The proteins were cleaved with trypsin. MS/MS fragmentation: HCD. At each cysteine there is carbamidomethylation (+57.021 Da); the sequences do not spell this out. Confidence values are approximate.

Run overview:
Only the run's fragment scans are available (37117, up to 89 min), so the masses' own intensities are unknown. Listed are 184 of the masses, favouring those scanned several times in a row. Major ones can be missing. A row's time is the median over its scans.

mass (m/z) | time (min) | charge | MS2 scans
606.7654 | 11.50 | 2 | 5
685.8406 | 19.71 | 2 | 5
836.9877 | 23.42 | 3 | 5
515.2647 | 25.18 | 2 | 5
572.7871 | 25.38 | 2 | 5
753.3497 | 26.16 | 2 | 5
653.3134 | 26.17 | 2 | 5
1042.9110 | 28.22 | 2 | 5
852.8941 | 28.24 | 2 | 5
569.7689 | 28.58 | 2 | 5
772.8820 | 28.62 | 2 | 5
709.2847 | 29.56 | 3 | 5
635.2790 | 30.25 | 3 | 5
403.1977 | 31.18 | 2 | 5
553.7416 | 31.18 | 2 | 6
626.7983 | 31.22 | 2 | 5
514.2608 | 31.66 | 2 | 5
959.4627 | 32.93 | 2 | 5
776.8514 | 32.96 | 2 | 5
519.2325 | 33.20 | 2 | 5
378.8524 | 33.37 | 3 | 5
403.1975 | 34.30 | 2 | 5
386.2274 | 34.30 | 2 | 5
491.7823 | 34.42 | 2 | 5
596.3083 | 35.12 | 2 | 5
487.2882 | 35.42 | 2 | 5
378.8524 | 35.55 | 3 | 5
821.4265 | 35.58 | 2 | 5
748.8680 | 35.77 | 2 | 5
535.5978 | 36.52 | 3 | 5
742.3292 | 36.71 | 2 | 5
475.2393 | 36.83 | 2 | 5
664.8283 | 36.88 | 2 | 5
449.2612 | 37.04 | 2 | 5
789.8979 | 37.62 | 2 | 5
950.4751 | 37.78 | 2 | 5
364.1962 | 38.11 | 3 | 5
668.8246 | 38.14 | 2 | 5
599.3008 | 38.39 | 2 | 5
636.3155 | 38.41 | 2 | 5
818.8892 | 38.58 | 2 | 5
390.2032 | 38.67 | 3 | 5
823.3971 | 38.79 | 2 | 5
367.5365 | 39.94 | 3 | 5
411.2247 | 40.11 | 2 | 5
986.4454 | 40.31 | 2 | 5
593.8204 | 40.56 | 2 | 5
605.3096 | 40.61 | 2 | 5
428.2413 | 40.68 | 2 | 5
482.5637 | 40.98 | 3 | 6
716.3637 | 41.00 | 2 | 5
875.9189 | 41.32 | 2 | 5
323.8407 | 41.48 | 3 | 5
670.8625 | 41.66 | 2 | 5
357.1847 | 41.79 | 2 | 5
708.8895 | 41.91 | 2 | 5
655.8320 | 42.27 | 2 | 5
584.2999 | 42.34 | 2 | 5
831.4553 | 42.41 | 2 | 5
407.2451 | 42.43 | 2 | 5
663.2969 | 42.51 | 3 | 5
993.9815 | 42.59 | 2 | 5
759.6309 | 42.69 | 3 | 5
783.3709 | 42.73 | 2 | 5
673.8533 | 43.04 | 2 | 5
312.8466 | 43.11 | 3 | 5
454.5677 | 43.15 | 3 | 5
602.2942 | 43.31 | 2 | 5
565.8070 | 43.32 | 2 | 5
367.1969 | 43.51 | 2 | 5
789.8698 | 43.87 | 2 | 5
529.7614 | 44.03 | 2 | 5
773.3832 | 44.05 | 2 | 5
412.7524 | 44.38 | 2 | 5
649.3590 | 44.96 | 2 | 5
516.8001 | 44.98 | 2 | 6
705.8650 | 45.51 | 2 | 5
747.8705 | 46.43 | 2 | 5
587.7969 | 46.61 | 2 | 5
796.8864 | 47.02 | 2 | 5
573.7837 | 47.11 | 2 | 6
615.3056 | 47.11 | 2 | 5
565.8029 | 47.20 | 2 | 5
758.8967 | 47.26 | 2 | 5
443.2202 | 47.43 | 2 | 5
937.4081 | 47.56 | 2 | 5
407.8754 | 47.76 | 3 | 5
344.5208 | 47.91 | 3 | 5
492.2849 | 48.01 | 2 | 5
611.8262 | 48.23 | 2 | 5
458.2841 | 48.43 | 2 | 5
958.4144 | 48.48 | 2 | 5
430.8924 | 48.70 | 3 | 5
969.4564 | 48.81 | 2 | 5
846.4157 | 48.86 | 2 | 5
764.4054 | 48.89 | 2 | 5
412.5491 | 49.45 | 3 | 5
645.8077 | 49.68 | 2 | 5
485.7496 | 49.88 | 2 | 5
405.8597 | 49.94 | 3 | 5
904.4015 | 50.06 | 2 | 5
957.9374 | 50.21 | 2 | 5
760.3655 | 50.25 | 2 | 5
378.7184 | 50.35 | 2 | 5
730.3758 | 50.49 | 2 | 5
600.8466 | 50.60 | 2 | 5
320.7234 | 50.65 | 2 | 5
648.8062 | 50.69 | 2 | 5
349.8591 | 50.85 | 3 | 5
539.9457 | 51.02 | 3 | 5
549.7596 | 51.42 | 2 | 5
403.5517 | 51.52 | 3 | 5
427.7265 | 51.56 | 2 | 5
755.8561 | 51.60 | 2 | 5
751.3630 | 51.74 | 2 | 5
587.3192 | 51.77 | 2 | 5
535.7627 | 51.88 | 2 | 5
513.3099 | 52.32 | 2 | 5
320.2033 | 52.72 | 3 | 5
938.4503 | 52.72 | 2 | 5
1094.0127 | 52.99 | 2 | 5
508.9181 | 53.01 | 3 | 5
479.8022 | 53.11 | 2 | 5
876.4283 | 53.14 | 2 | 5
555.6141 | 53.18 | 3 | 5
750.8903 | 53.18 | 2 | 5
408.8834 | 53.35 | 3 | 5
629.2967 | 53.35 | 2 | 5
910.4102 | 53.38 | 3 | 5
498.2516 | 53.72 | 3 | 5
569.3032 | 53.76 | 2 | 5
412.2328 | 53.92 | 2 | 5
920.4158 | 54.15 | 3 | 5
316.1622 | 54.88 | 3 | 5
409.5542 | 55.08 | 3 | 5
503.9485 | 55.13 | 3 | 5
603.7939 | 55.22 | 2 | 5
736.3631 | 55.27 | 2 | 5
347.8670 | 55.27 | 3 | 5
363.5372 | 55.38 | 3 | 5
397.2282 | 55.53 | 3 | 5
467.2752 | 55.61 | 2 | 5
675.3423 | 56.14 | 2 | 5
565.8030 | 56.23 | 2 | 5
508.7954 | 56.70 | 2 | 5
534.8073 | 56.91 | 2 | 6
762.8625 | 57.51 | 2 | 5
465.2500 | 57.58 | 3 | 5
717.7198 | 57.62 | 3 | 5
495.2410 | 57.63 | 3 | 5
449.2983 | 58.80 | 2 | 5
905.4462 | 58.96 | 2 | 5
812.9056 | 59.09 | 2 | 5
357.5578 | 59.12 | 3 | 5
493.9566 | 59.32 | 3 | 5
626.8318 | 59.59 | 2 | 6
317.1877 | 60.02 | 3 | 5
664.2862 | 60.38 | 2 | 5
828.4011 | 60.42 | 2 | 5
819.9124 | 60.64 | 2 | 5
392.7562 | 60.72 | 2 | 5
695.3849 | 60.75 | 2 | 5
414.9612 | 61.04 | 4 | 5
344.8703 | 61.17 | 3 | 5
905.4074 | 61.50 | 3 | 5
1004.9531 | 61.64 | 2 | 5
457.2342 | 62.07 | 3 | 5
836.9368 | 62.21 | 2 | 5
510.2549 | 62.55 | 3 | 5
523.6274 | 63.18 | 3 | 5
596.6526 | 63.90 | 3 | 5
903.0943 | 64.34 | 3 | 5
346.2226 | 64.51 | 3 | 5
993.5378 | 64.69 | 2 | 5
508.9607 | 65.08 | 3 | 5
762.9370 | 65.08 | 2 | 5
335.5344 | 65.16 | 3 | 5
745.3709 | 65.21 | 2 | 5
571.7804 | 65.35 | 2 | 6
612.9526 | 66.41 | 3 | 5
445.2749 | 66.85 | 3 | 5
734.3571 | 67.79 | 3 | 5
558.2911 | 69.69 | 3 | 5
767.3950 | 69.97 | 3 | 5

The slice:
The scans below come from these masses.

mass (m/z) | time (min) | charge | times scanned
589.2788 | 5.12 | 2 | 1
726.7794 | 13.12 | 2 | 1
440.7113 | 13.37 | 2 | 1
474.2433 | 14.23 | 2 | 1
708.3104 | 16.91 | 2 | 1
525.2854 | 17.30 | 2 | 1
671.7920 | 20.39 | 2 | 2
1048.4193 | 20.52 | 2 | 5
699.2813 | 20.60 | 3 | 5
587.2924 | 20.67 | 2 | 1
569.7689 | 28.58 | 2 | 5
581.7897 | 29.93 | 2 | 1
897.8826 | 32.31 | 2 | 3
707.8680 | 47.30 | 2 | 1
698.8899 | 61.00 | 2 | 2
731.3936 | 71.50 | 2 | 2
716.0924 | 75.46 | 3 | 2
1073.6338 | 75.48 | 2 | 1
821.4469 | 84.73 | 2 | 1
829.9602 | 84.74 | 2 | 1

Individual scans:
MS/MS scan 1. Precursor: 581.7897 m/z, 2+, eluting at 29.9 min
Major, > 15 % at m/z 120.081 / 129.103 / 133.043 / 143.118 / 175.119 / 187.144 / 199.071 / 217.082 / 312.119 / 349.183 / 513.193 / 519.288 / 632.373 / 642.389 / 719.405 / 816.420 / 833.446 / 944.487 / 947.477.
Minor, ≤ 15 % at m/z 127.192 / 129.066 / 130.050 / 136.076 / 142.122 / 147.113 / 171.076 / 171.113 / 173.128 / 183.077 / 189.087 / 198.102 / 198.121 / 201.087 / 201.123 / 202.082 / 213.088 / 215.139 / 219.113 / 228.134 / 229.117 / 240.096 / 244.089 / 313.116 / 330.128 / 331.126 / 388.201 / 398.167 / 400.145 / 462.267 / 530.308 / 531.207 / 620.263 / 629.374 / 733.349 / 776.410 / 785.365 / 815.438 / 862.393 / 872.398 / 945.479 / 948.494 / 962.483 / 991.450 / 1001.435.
Labelled peaks:
175.12: y1
349.18: y3
462.27: y4
519.29: y5
632.37: y6
719.41: y7
833.45: y8
962.48: y9
201.09: b2
330.13: b3
531.21: b5
815.44: y8-18
816.42: y8-17
944.49: y9-18
183.08: b2-18
312.12: b3-18
513.19: b5-18
143.12: internal-IG-28
171.11: internal-IG
173.13: internal-SI-28
189.09: internal-SE-28
199.07: internal-SE-18
201.12: internal-SI
202.08: internal-NS
217.08: internal-SE
313.12: internal-SEN-18
331.13: internal-SEN
Candidate sequences:
* (ac)-ASENSIGISSR	near certain

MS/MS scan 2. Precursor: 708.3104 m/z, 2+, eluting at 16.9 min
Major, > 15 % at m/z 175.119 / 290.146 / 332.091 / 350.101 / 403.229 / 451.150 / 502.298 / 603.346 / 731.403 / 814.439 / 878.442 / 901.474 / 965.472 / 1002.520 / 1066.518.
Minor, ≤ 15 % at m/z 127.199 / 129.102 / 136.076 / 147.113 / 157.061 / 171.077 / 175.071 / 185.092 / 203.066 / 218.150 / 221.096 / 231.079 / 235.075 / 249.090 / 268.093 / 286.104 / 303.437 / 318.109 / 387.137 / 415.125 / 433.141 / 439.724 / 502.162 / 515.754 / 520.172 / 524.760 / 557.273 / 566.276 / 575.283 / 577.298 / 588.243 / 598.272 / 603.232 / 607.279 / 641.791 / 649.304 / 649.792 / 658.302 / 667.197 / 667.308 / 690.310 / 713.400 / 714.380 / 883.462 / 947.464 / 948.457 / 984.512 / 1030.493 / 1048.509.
Labelled peaks:
175.12: y1
290.15: y2
403.23: y3
502.30: y4
603.35: y5
731.40: y6
878.44: y7
439.72: y7(2+)
965.47: y8
1066.52: y9
607.28: y10(2+)
203.07: b2
350.10: b3
451.15: b4
713.40: y6-18
714.38: y6-17
814.44: y7-64
901.47: y8-64
947.46: y8-18
1002.52: y9-64
1048.51: y9-18
524.76: y9-18(2+)
575.28: y10-64(2+)
598.27: y10-18(2+)
641.79: y11-18(2+)
286.10: b3-64
332.09: b3-18
433.14: b4-18
520.17: b5-18
175.07: a2
221.10: internal-M(ox)T-28
231.08: internal-M(ox)T-18
235.08: internal-SM(ox)
249.09: internal-M(ox)T
Candidate sequences:
* DSM(ox)TSM(ox)QTVLDR	near certain

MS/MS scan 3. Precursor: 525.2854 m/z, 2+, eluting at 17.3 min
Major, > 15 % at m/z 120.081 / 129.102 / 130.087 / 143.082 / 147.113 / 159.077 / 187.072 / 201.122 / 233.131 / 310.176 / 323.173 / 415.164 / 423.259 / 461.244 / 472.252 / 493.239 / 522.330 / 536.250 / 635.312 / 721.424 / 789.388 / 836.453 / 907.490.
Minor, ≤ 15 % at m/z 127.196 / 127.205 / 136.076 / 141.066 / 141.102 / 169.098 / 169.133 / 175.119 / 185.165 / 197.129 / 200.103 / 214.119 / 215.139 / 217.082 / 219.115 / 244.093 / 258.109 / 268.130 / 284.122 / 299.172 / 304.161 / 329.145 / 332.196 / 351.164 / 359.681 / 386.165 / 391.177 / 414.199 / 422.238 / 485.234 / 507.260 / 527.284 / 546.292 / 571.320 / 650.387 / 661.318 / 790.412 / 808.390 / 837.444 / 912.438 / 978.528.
Labelled peaks:
147.11: y1
310.18: y2
423.26: y3
522.33: y4
650.39: y5
721.42: y6
836.45: y7
907.49: y8
978.53: y9
143.08: b2
214.12: b3
329.15: b4
129.10: y1-18
130.09: y1-17
258.11: internal-AAD
299.17: internal-AQV
386.17: internal-ADAQ
414.20: internal-DAQV
136.08: immonium Y
Candidate sequences:
* AAADAQVLYK	near certain

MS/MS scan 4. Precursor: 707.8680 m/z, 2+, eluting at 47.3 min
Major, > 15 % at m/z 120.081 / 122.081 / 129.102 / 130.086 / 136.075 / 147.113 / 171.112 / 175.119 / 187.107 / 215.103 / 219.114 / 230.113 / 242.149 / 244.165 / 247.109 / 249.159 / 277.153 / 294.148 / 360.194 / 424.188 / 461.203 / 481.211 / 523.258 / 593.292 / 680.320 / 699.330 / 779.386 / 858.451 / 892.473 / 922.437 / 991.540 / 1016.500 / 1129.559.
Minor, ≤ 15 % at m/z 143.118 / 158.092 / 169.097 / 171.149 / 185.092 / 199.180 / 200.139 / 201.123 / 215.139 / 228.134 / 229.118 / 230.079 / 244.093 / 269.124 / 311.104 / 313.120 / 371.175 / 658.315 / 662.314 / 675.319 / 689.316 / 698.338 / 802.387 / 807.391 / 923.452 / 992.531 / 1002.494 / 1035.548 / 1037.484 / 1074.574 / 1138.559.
Labelled peaks:
147.11: y1
593.29: y7
680.32: y8
779.39: y9
892.47: y10
991.54: y11
277.15: b2
424.19: b3
523.26: b4
129.10: y1-18
130.09: y1-17
662.31: y8-18
1074.57: y12-64
360.19: b3-64
249.16: a2
169.10: internal-VS-18
187.11: internal-VS
219.11: internal-M(ox)V-28
247.11: internal-M(ox)V
311.10: internal-YM(ox)
136.08: immonium Y
Candidate sequences:
* LYM(ox)VIVSGSGGTSK	near certain

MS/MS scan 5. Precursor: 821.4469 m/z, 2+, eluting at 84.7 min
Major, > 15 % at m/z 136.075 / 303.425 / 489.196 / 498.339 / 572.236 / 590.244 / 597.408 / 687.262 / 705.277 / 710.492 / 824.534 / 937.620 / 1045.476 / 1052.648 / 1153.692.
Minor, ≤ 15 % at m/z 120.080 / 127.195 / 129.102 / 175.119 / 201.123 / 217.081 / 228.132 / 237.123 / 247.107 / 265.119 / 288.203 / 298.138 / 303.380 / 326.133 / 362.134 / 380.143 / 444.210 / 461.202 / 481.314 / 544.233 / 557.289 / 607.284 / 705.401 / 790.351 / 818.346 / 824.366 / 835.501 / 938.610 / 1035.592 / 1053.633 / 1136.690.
Labelled peaks:
175.12: y1
288.20: y2
498.34: y4
597.41: y5
710.49: y6
824.53: y7
937.62: y8
1052.65: y9
1153.69: y10
326.13: b3
489.20: b4
590.24: b5
705.28: b6
1045.48: b9
481.31: y4-17
572.24: b5-18
687.26: b6-18
298.14: a3
461.20: a4
217.08: internal-TD
228.13: internal-IN
237.12: internal-YT-28
247.11: internal-YT-18
265.12: internal-YT
362.13: internal-YTD-18
380.14: internal-YTD
444.21: internal-TDIN
136.08: immonium Y
Candidate sequences:
* (pyro)-QDVYTDINIVPILR	near certain

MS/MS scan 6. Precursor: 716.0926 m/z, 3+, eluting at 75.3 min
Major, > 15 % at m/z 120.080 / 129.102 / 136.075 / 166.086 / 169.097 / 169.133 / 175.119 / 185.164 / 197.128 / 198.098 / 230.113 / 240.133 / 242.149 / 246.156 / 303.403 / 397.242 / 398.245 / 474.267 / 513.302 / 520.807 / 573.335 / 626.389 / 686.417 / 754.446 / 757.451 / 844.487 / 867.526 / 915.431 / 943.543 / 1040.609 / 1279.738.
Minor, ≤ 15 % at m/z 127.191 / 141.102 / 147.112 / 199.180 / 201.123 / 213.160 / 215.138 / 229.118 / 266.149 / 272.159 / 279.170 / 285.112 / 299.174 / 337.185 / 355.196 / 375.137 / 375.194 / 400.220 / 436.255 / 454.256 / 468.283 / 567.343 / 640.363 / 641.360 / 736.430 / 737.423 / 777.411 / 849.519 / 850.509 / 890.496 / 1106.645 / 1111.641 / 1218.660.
Labelled peaks:
175.12: y1
246.16: y2
375.19: y3
474.27: y4
573.34: y5
686.42: y6
757.45: y7
844.49: y8
943.54: y9
1040.61: y10
520.81: y10(2+)
1111.64: y11
1279.74: y13
640.36: y13(2+)
242.15: b2
400.22: b4
513.30: b5
641.36: b6
754.45: b7
867.53: b8
1106.65: b11
736.43: b7-18
737.42: b7-17
849.52: b8-18
850.51: b8-17
141.10: internal-PA-28
169.10: internal-PA
169.13: internal-PV-28
185.16: internal-LV-28
197.13: internal-PV
201.12: internal-VE-28
213.16: internal-LV
229.12: internal-VE
230.11: internal-QT
240.13: internal-PAA
272.16: internal-TGL
337.19: internal-PAAP
355.20: internal-APVS
436.26: internal-PAAPV
468.28: internal-PVSAL
Candidate sequences:
* LQTGLQLIPAAPVSALVVEAR	near certain

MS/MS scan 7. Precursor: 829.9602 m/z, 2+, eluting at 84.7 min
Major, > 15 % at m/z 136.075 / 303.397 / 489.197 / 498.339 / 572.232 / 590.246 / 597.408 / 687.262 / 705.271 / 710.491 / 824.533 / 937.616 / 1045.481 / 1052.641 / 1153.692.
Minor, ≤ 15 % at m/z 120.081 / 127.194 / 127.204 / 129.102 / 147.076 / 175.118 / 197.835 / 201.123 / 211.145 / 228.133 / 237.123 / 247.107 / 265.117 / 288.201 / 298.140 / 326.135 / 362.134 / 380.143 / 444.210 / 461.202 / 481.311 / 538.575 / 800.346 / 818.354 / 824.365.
Against scan 5, the neutral mass is about 17.03 Da heavier. Shared peaks include scan 5's y2, y4, y5, y6, y7, y8, y9 and y10.
Labelled peaks:
175.12: y1
288.20: y2
498.34: y4
597.41: y5
710.49: y6
824.53: y7
937.62: y8
1052.64: y9
1153.69: y10
481.31: y4-17
326.14: b3-17
489.20: b4-17
590.25: b5-17
705.27: b6-17
818.35: b7-17
1045.48: b9-17
211.15: internal-PI
228.13: internal-IN
237.12: internal-YT-28
247.11: internal-YT-18
265.12: internal-YT
362.13: internal-YTD-18
380.14: internal-YTD
444.21: internal-TDIN
136.08: immonium Y
Candidate sequences:
* QDVYTDINIVPILR	near certain

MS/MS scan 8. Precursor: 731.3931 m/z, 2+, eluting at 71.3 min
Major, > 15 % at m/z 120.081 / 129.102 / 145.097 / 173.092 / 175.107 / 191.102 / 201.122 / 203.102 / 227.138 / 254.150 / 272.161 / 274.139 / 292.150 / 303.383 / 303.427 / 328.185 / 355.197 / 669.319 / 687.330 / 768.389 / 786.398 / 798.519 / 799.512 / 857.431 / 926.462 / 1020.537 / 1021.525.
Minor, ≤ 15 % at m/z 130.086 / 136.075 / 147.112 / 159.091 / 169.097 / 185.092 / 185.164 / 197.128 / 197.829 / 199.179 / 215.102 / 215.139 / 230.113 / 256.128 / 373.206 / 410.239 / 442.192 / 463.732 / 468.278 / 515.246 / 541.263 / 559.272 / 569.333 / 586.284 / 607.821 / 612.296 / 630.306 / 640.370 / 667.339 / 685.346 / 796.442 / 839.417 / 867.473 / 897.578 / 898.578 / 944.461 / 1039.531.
Labelled peaks:
191.10: y2
292.15: y3
173.09: b2
272.16: b3
373.21: b4
559.27: b6
630.31: b7
687.33: b8
786.40: b9
857.43: b10
944.46: b11
274.14: y3-18
254.15: b3-18
355.20: b4-18
541.26: b6-18
612.30: b7-18
669.32: b8-18
768.39: b9-18
839.42: b10-18
926.46: b11-18
1039.53: b12-18
145.10: a2
175.11: internal-TT-28
185.09: internal-TT-18
197.13: internal-LT-18
201.12: internal-VT
203.10: internal-TT
215.14: internal-LT
Candidate sequences:
* TAVTDAAGVASLLTTA	near certain

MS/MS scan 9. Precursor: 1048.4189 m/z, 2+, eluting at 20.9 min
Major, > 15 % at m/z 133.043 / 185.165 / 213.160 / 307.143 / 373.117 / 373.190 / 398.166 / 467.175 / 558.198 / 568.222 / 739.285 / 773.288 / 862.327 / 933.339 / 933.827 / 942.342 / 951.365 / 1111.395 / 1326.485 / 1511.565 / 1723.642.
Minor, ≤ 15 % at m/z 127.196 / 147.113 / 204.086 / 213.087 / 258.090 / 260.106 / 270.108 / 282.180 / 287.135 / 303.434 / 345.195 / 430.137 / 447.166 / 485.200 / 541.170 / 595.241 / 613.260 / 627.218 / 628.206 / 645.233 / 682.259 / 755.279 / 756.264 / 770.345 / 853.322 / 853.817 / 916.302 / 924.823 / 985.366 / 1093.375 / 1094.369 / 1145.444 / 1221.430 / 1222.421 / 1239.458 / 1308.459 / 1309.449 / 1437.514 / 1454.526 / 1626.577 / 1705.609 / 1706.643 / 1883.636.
Labelled peaks:
147.11: y1
307.14: y2
467.18: y3
568.22: y4
682.26: y5
739.29: y6
951.37: y8
1111.40: y9
1239.46: y10
1326.49: y11
1511.57: y13
1723.64: y15
862.33: y15(2+)
942.34: y16(2+)
213.16: b2
373.19: b3
770.35: b7
1093.38: y9-18
1094.37: y9-17
1222.42: y10-17
1309.45: y11-17
1437.51: y12-17
853.32: y15-18(2+)
853.82: y15-17(2+)
933.83: y16-17(2+)
185.17: a2
345.20: a3
213.09: internal-PD
258.09: internal-CP
260.11: internal-VC
270.11: internal-PDG
373.12: internal-CPD
398.17: internal-PDGQ
430.14: internal-CPDG
485.20: internal-PDGQS
613.26: internal-PDGQSQ
645.23: internal-PDGNTC
133.04: immonium C(cam)
Candidate sequences:
* IVCPDGQSQCPDGNTCCK	near certain

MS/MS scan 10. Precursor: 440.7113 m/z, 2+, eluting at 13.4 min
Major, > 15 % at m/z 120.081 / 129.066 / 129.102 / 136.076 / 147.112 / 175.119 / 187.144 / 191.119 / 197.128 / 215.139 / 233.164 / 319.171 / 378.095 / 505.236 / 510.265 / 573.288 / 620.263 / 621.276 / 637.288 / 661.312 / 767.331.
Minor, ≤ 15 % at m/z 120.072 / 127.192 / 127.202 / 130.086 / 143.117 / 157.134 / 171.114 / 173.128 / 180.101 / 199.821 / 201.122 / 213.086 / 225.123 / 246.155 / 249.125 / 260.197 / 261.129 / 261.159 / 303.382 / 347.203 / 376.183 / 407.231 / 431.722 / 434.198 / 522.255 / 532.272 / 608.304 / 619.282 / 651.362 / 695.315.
Labelled peaks:
175.12: y1
319.17: y3
434.20: y4
505.24: y5
620.26: y6
767.33: y7
261.16: b2
376.18: b3
233.16: a2
120.08: immonium F
Candidate sequences:
* IFDAN(deam)GSR	near certain

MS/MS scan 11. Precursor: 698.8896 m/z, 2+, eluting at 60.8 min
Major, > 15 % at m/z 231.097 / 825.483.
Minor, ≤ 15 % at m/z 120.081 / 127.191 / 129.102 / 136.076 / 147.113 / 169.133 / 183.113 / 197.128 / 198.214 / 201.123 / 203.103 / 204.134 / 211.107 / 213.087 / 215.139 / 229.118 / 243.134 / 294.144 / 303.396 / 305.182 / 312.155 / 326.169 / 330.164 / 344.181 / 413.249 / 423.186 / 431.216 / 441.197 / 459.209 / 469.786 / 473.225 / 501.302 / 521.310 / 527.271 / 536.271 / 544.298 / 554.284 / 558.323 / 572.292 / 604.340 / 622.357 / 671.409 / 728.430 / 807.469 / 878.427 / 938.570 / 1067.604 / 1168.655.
Labelled peaks:
147.11: y1
825.48: y6
938.57: y7
469.79: y7(2+)
1067.60: y8
201.12: b2
330.16: b3
459.21: b4
572.29: b5
129.10: y1-18
807.47: y6-18
183.11: b2-18
312.16: b3-18
441.20: b4-18
554.28: b5-18
431.22: a4
544.30: a5
215.14: internal-EI-28
243.13: internal-EI
Candidate sequences:
* ISEEIERHQKK	long shot

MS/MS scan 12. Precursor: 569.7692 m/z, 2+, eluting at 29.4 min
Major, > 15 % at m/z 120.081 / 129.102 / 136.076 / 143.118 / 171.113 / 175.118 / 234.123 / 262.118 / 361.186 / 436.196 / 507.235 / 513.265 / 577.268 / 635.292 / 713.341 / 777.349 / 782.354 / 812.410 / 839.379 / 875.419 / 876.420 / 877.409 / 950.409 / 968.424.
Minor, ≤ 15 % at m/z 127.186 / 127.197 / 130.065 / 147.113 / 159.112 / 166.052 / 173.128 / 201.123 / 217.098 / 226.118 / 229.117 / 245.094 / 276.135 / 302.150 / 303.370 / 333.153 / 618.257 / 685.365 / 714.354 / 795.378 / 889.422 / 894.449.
Labelled peaks: -
Candidate sequences: unassigned

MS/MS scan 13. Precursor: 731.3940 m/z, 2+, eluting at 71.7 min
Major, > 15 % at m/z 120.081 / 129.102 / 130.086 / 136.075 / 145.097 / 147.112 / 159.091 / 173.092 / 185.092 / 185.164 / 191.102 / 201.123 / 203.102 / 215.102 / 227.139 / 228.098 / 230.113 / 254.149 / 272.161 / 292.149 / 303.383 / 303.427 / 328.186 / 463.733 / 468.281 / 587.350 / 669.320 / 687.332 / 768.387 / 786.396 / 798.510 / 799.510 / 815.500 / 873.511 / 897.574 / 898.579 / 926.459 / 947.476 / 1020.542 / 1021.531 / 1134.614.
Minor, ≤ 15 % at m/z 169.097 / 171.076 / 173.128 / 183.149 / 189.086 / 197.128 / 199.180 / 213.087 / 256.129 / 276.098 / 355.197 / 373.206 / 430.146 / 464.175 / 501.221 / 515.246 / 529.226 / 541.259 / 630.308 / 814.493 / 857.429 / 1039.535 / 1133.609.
The same precursor as scan 8 and at about the same time. Shared peaks include that scan's b3, b4, b7, b8, b9, b10, y2 and y3.
Labelled peaks:
191.10: y2
292.15: y3
173.09: b2
272.16: b3
373.21: b4
630.31: b7
687.33: b8
786.40: b9
857.43: b10
254.15: b3-18
355.20: b4-18
541.26: b6-18
669.32: b8-18
768.39: b9-18
926.46: b11-18
1039.54: b12-18
145.10: a2
Candidate sequences:
* TAVTDAAGVASLLTTA	near certain

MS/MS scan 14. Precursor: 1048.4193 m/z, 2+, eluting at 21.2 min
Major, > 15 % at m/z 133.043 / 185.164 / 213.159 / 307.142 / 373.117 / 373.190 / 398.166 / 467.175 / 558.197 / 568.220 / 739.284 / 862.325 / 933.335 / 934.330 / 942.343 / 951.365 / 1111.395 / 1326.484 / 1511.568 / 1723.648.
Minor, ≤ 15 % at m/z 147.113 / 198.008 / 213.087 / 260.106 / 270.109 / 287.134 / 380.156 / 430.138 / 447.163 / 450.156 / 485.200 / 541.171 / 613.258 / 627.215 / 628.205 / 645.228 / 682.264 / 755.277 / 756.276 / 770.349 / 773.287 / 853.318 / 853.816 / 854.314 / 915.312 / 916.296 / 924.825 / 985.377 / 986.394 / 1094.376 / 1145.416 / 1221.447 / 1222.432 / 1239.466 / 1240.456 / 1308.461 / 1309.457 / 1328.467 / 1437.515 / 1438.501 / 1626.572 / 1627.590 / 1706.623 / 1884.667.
Same precursor as scan 9 and at about the same time. The peaks in common include scan 9's y6, y8, y9, y11, y13, y15, y15(2+) and y16(2+).
Labelled peaks:
147.11: y1
307.14: y2
467.18: y3
568.22: y4
682.26: y5
739.28: y6
854.31: y7
951.37: y8
1111.40: y9
1326.48: y11
1511.57: y13
1723.65: y15
862.33: y15(2+)
942.34: y16(2+)
213.16: b2
373.19: b3
770.35: b7
934.33: y8-17
1094.38: y9-17
1221.45: y10-18
1222.43: y10-17
1309.46: y11-17
1437.52: y12-17
1706.62: y15-17
853.32: y15-18(2+)
853.82: y15-17(2+)
933.34: y16-18(2+)
185.16: a2
213.09: internal-PD
260.11: internal-VC
270.11: internal-PDG
373.12: internal-CPD
398.17: internal-PDGQ
430.14: internal-CPDG
485.20: internal-PDGQS
613.26: internal-PDGQSQ
645.23: internal-PDGNTC
133.04: immonium C(cam)
Candidate sequences:
* IVCPDGQSQCPDGNTCCK	near certain

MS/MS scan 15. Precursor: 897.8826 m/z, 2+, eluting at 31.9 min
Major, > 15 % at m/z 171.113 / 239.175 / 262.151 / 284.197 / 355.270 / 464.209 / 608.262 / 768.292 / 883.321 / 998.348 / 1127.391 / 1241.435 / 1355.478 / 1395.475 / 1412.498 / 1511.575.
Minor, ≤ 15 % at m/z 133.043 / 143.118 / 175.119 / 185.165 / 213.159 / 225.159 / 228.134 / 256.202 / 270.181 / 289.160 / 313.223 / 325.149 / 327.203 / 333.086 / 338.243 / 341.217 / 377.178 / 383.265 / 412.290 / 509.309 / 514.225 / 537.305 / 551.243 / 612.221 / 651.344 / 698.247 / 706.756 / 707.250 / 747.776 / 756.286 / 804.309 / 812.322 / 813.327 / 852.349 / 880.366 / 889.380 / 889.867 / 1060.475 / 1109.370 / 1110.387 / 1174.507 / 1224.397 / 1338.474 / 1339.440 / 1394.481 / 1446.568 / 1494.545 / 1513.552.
Labelled peaks: -
Candidate sequences: none found

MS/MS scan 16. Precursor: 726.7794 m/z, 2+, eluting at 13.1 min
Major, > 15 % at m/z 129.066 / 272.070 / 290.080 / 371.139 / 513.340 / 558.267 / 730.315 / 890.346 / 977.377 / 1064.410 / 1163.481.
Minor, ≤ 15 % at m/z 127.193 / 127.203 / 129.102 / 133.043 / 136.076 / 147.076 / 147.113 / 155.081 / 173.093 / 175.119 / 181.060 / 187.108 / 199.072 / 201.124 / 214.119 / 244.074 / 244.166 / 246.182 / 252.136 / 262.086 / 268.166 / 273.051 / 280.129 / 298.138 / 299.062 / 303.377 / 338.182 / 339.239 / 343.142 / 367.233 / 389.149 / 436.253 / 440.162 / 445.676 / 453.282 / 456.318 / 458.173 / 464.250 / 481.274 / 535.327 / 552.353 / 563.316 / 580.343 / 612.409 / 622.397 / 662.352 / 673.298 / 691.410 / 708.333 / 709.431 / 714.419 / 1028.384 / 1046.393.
Labelled peaks:
175.12: y1
338.18: y2
558.27: y4
673.30: y5
730.32: y6
890.35: y7
445.68: y7(2+)
977.38: y8
1064.41: y9
1163.48: y10
290.08: b2
389.15: b3
1046.39: y9-18
272.07: b2-18
371.14: b3-18
458.17: b4-18
262.09: a2
187.11: internal-VS
133.04: immonium C(cam)
136.08: immonium Y
Candidate sequences:
* ECVSSCGDGYYR	near certain

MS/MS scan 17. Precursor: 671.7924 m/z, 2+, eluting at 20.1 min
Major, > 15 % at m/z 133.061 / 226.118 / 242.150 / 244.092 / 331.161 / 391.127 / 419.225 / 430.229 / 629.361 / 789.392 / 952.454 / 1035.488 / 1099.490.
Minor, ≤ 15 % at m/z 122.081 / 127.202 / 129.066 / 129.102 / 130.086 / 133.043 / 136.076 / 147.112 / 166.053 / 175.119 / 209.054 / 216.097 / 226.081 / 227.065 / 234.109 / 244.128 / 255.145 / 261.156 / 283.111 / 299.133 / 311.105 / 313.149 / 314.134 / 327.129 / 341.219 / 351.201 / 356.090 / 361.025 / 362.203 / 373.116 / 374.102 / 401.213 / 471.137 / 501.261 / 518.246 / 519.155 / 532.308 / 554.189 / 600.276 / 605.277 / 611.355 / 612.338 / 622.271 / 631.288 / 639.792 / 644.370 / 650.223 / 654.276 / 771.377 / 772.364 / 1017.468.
Labelled peaks:
147.11: y1
261.16: y2
362.20: y3
419.23: y4
532.31: y5
629.36: y6
789.39: y7
952.45: y8
1099.49: y9
244.09: b2
391.13: b3
554.19: b4
129.10: y1-18
130.09: y1-17
244.13: y2-17
401.21: y4-18
611.36: y6-18
612.34: y6-17
771.38: y7-18
772.36: y7-17
1035.49: y9-64
605.28: y10-18(2+)
226.08: b2-18
227.07: b2-17
327.13: b3-64
373.12: b3-18
374.10: b3-17
650.22: b5-64
216.10: a2
639.79: parent-64(2+)
283.11: internal-M(ox)Y-28
311.11: internal-M(ox)Y
471.14: internal-M(ox)YC
133.04: immonium C(cam)
136.08: immonium Y
Candidate sequences:
* DQM(ox)YCPLGTNK	near certain

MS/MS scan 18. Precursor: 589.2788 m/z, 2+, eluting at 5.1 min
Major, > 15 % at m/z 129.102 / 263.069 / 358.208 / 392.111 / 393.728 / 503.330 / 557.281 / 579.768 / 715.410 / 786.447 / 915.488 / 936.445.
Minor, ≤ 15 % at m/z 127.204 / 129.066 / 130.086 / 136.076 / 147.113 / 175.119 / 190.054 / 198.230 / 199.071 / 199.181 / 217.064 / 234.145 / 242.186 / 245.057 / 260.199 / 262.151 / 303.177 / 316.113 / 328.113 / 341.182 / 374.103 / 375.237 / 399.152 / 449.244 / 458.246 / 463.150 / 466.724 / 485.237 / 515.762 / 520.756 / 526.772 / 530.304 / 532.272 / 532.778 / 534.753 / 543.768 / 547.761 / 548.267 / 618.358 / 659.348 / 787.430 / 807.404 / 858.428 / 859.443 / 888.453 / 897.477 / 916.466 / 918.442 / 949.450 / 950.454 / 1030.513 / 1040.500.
Labelled peaks:
175.12: y1
262.15: y2
375.24: y3
503.33: y4
618.36: y5
715.41: y6
358.21: y6(2+)
786.45: y7
393.73: y7(2+)
915.49: y8
458.25: y8(2+)
1030.51: y9
515.76: y9(2+)
263.07: b2
392.11: b3
463.15: b4
897.48: y8-18
449.24: y8-18(2+)
199.07: b2-64
245.06: b2-18
328.11: b3-64
374.10: b3-18
399.15: b4-64
557.28: parent-64(2+)
242.19: internal-KI
316.11: internal-DEA
341.18: internal-PDK
Candidate sequences:
* M(ox)DEAPDKISR	near certain

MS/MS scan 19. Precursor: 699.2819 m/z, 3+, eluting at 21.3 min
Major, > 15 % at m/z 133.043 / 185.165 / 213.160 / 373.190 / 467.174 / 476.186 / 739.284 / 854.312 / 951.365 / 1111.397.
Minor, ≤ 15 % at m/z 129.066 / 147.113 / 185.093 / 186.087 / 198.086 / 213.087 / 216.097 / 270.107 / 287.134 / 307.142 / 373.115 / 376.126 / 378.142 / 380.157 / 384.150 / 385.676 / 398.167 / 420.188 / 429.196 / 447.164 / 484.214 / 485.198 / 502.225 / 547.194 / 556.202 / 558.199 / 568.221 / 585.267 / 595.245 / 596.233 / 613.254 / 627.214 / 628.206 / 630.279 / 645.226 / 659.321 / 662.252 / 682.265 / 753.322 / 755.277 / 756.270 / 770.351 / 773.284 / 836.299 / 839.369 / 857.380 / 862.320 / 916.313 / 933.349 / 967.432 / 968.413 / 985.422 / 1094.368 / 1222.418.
Same neutral mass as scan 14, in a different charge state and at about the same time. The peaks in common include that scan's y3, y4, y5, y6, y7, y8, y9 and y15(2+).
Labelled peaks:
147.11: y1
307.14: y2
467.17: y3
568.22: y4
682.27: y5
739.28: y6
854.31: y7
951.37: y8
476.19: y8(2+)
1111.40: y9
556.20: y9(2+)
862.32: y15(2+)
213.16: b2
373.19: b3
585.27: b5
770.35: b7
857.38: b8
836.30: y7-18
933.35: y8-18
1094.37: y9-17
547.19: y9-18(2+)
1222.42: y10-17
753.32: b7-17
839.37: b8-18
967.43: b9-18
968.41: b9-17
185.17: a2
185.09: internal-PD-28
186.09: internal-GQ
198.09: internal-QS-18
213.09: internal-PD
216.10: internal-QS
270.11: internal-PDG
373.12: internal-CPD
376.13: internal-SQC
384.15: internal-PDGN
398.17: internal-PDGQ
485.20: internal-PDGQS
613.25: internal-PDGQSQ
645.23: internal-PDGNTC
133.04: immonium C(cam)
Candidate sequences:
* IVCPDGQSQCPDGNTCCK	near certain

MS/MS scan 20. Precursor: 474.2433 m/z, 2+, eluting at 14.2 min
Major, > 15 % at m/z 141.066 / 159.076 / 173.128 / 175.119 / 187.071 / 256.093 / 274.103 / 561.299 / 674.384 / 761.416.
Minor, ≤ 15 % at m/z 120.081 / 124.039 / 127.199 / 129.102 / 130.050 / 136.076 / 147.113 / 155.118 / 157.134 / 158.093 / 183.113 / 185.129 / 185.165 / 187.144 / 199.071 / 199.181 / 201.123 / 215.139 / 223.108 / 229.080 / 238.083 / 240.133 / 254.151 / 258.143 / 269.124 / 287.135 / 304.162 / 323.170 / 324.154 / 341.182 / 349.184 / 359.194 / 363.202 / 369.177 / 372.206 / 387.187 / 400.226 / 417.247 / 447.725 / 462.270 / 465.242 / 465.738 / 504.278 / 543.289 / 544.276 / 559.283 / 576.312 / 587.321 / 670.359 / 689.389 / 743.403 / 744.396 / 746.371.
Labelled peaks:
175.12: y1
304.16: y2
417.25: y3
504.28: y4
561.30: y5
674.38: y6
761.42: y7
187.07: b2
274.10: b3
387.19: b4
158.09: y1-17
287.14: y2-17
543.29: y5-18
544.28: y5-17
743.40: y7-18
744.40: y7-17
372.21: y7-18(2+)
256.09: b3-18
369.18: b4-18
159.08: a2
359.19: a4
465.24: parent-18(2+)
173.13: internal-SL-28
183.11: internal-SL-18
201.12: internal-SL
240.13: internal-SLG-18
258.14: internal-SLG
Candidate sequences:
* GESLGSIER	near certain

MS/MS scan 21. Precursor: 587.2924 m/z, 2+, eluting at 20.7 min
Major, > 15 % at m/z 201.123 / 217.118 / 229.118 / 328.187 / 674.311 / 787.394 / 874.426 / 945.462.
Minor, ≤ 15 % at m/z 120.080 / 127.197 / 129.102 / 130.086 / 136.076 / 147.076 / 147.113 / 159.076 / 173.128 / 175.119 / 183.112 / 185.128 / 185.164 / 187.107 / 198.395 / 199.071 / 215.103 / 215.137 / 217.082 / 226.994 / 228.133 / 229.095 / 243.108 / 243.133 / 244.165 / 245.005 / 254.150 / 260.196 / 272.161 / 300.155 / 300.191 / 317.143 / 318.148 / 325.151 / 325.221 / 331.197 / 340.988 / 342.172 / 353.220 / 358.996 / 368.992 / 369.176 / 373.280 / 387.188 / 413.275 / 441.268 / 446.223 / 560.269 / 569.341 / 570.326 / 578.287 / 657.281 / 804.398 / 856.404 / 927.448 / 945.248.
Labelled peaks:
147.11: y1
244.17: y2
331.20: y3
446.22: y4
560.27: y5
674.31: y6
787.39: y7
874.43: y8
945.46: y9
229.12: b2
300.16: b3
387.19: b4
129.10: y1-18
130.09: y1-17
657.28: y6-17
927.45: y9-18
369.18: b4-18
201.12: a2
272.16: a3
578.29: parent-18(2+)
159.08: internal-AS
185.13: internal-LA
228.13: internal-IN
Candidate sequences:
* DLASINNDSPK	near certain

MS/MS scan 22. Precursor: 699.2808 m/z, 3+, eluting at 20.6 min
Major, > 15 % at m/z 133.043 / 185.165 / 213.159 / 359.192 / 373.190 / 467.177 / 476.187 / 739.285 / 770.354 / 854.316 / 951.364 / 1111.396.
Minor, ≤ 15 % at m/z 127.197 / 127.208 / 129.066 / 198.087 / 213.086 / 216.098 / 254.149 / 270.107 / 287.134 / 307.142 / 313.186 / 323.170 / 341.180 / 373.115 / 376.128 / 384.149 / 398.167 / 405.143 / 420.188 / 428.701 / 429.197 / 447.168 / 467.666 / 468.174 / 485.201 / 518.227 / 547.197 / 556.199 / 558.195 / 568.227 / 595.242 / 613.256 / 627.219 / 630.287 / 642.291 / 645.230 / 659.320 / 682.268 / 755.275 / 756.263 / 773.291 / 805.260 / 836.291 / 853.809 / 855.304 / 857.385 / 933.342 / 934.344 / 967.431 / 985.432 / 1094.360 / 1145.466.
The same neutral mass as scan 9, in a different charge state and at about the same time. Recurring here: scan 9's b7, y2, y3, y4, y5, y6, y8 and y9.
Labelled peaks:
307.14: y2
467.18: y3
568.23: y4
682.27: y5
739.29: y6
854.32: y7
951.36: y8
476.19: y8(2+)
1111.40: y9
556.20: y9(2+)
213.16: b2
373.19: b3
642.29: b6
770.35: b7
857.39: b8
985.43: b9
1145.47: b10
836.29: y7-18
933.34: y8-18
934.34: y8-17
467.67: y8-17(2+)
1094.36: y9-17
547.20: y9-18(2+)
853.81: y15-17(2+)
967.43: b9-18
185.17: a2
198.09: internal-QS-18
213.09: internal-PD
216.10: internal-QS
270.11: internal-PDG
373.12: internal-CPD
376.13: internal-SQC
384.15: internal-PDGN
398.17: internal-PDGQ
485.20: internal-PDGQS
613.26: internal-PDGQSQ
645.23: internal-PDGNTC
133.04: immonium C(cam)
Candidate sequences:
* IVCPDGQSQCPDGNTCCK	near certain

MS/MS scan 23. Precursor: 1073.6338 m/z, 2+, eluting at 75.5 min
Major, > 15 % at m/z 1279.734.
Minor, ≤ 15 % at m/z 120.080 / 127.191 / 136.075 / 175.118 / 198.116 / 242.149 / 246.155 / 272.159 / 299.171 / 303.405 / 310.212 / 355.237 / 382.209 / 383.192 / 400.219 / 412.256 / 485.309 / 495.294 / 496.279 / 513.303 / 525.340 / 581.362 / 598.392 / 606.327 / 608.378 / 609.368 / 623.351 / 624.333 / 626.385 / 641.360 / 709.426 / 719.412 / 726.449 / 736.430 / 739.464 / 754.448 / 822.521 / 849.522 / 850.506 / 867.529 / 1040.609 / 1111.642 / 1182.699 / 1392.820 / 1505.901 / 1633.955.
Same neutral mass as scan 6, in a different charge state and at about the same time. The peaks in common include scan 6's b6, b7, b8, y1, y2, y10, y11 and y13.
Labelled peaks:
175.12: y1
246.16: y2
1040.61: y10
1111.64: y11
1279.73: y13
1392.82: y14
1505.90: y15
1633.96: y16
242.15: b2
400.22: b4
513.30: b5
641.36: b6
754.45: b7
867.53: b8
382.21: b4-18
383.19: b4-17
495.29: b5-18
496.28: b5-17
623.35: b6-18
624.33: b6-17
736.43: b7-18
849.52: b8-18
850.51: b8-17
485.31: a5
726.45: a7
272.16: internal-TGL
299.17: internal-GLQ
412.26: internal-GLQL
Candidate sequences:
* LQTGLQLIPAAPVSALVVEAR	near certain

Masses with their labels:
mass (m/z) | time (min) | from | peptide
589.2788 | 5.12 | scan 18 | M(ox)DEAPDKISR
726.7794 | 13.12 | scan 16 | ECVSSCGDGYYR
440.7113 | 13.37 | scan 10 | IFDAN(deam)GSR
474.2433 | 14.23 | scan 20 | GESLGSIER
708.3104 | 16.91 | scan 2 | DSM(ox)TSM(ox)QTVLDR
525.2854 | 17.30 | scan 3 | AAADAQVLYK
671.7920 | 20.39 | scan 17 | DQM(ox)YCPLGTNK
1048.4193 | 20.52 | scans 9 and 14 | IVCPDGQSQCPDGNTCCK
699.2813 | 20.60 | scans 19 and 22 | IVCPDGQSQCPDGNTCCK
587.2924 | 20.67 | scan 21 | DLASINNDSPK
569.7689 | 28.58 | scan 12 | unknown
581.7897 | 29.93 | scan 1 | (ac)-ASENSIGISSR
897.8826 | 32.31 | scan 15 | unknown
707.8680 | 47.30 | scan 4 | LYM(ox)VIVSGSGGTSK
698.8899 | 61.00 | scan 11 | ISEEIERHQKK (only a guess)
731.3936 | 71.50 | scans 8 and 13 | TAVTDAAGVASLLTTA
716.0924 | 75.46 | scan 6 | LQTGLQLIPAAPVSALVVEAR
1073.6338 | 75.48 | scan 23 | LQTGLQLIPAAPVSALVVEAR
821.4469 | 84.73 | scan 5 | (pyro)-QDVYTDINIVPILR
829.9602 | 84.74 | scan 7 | QDVYTDINIVPILR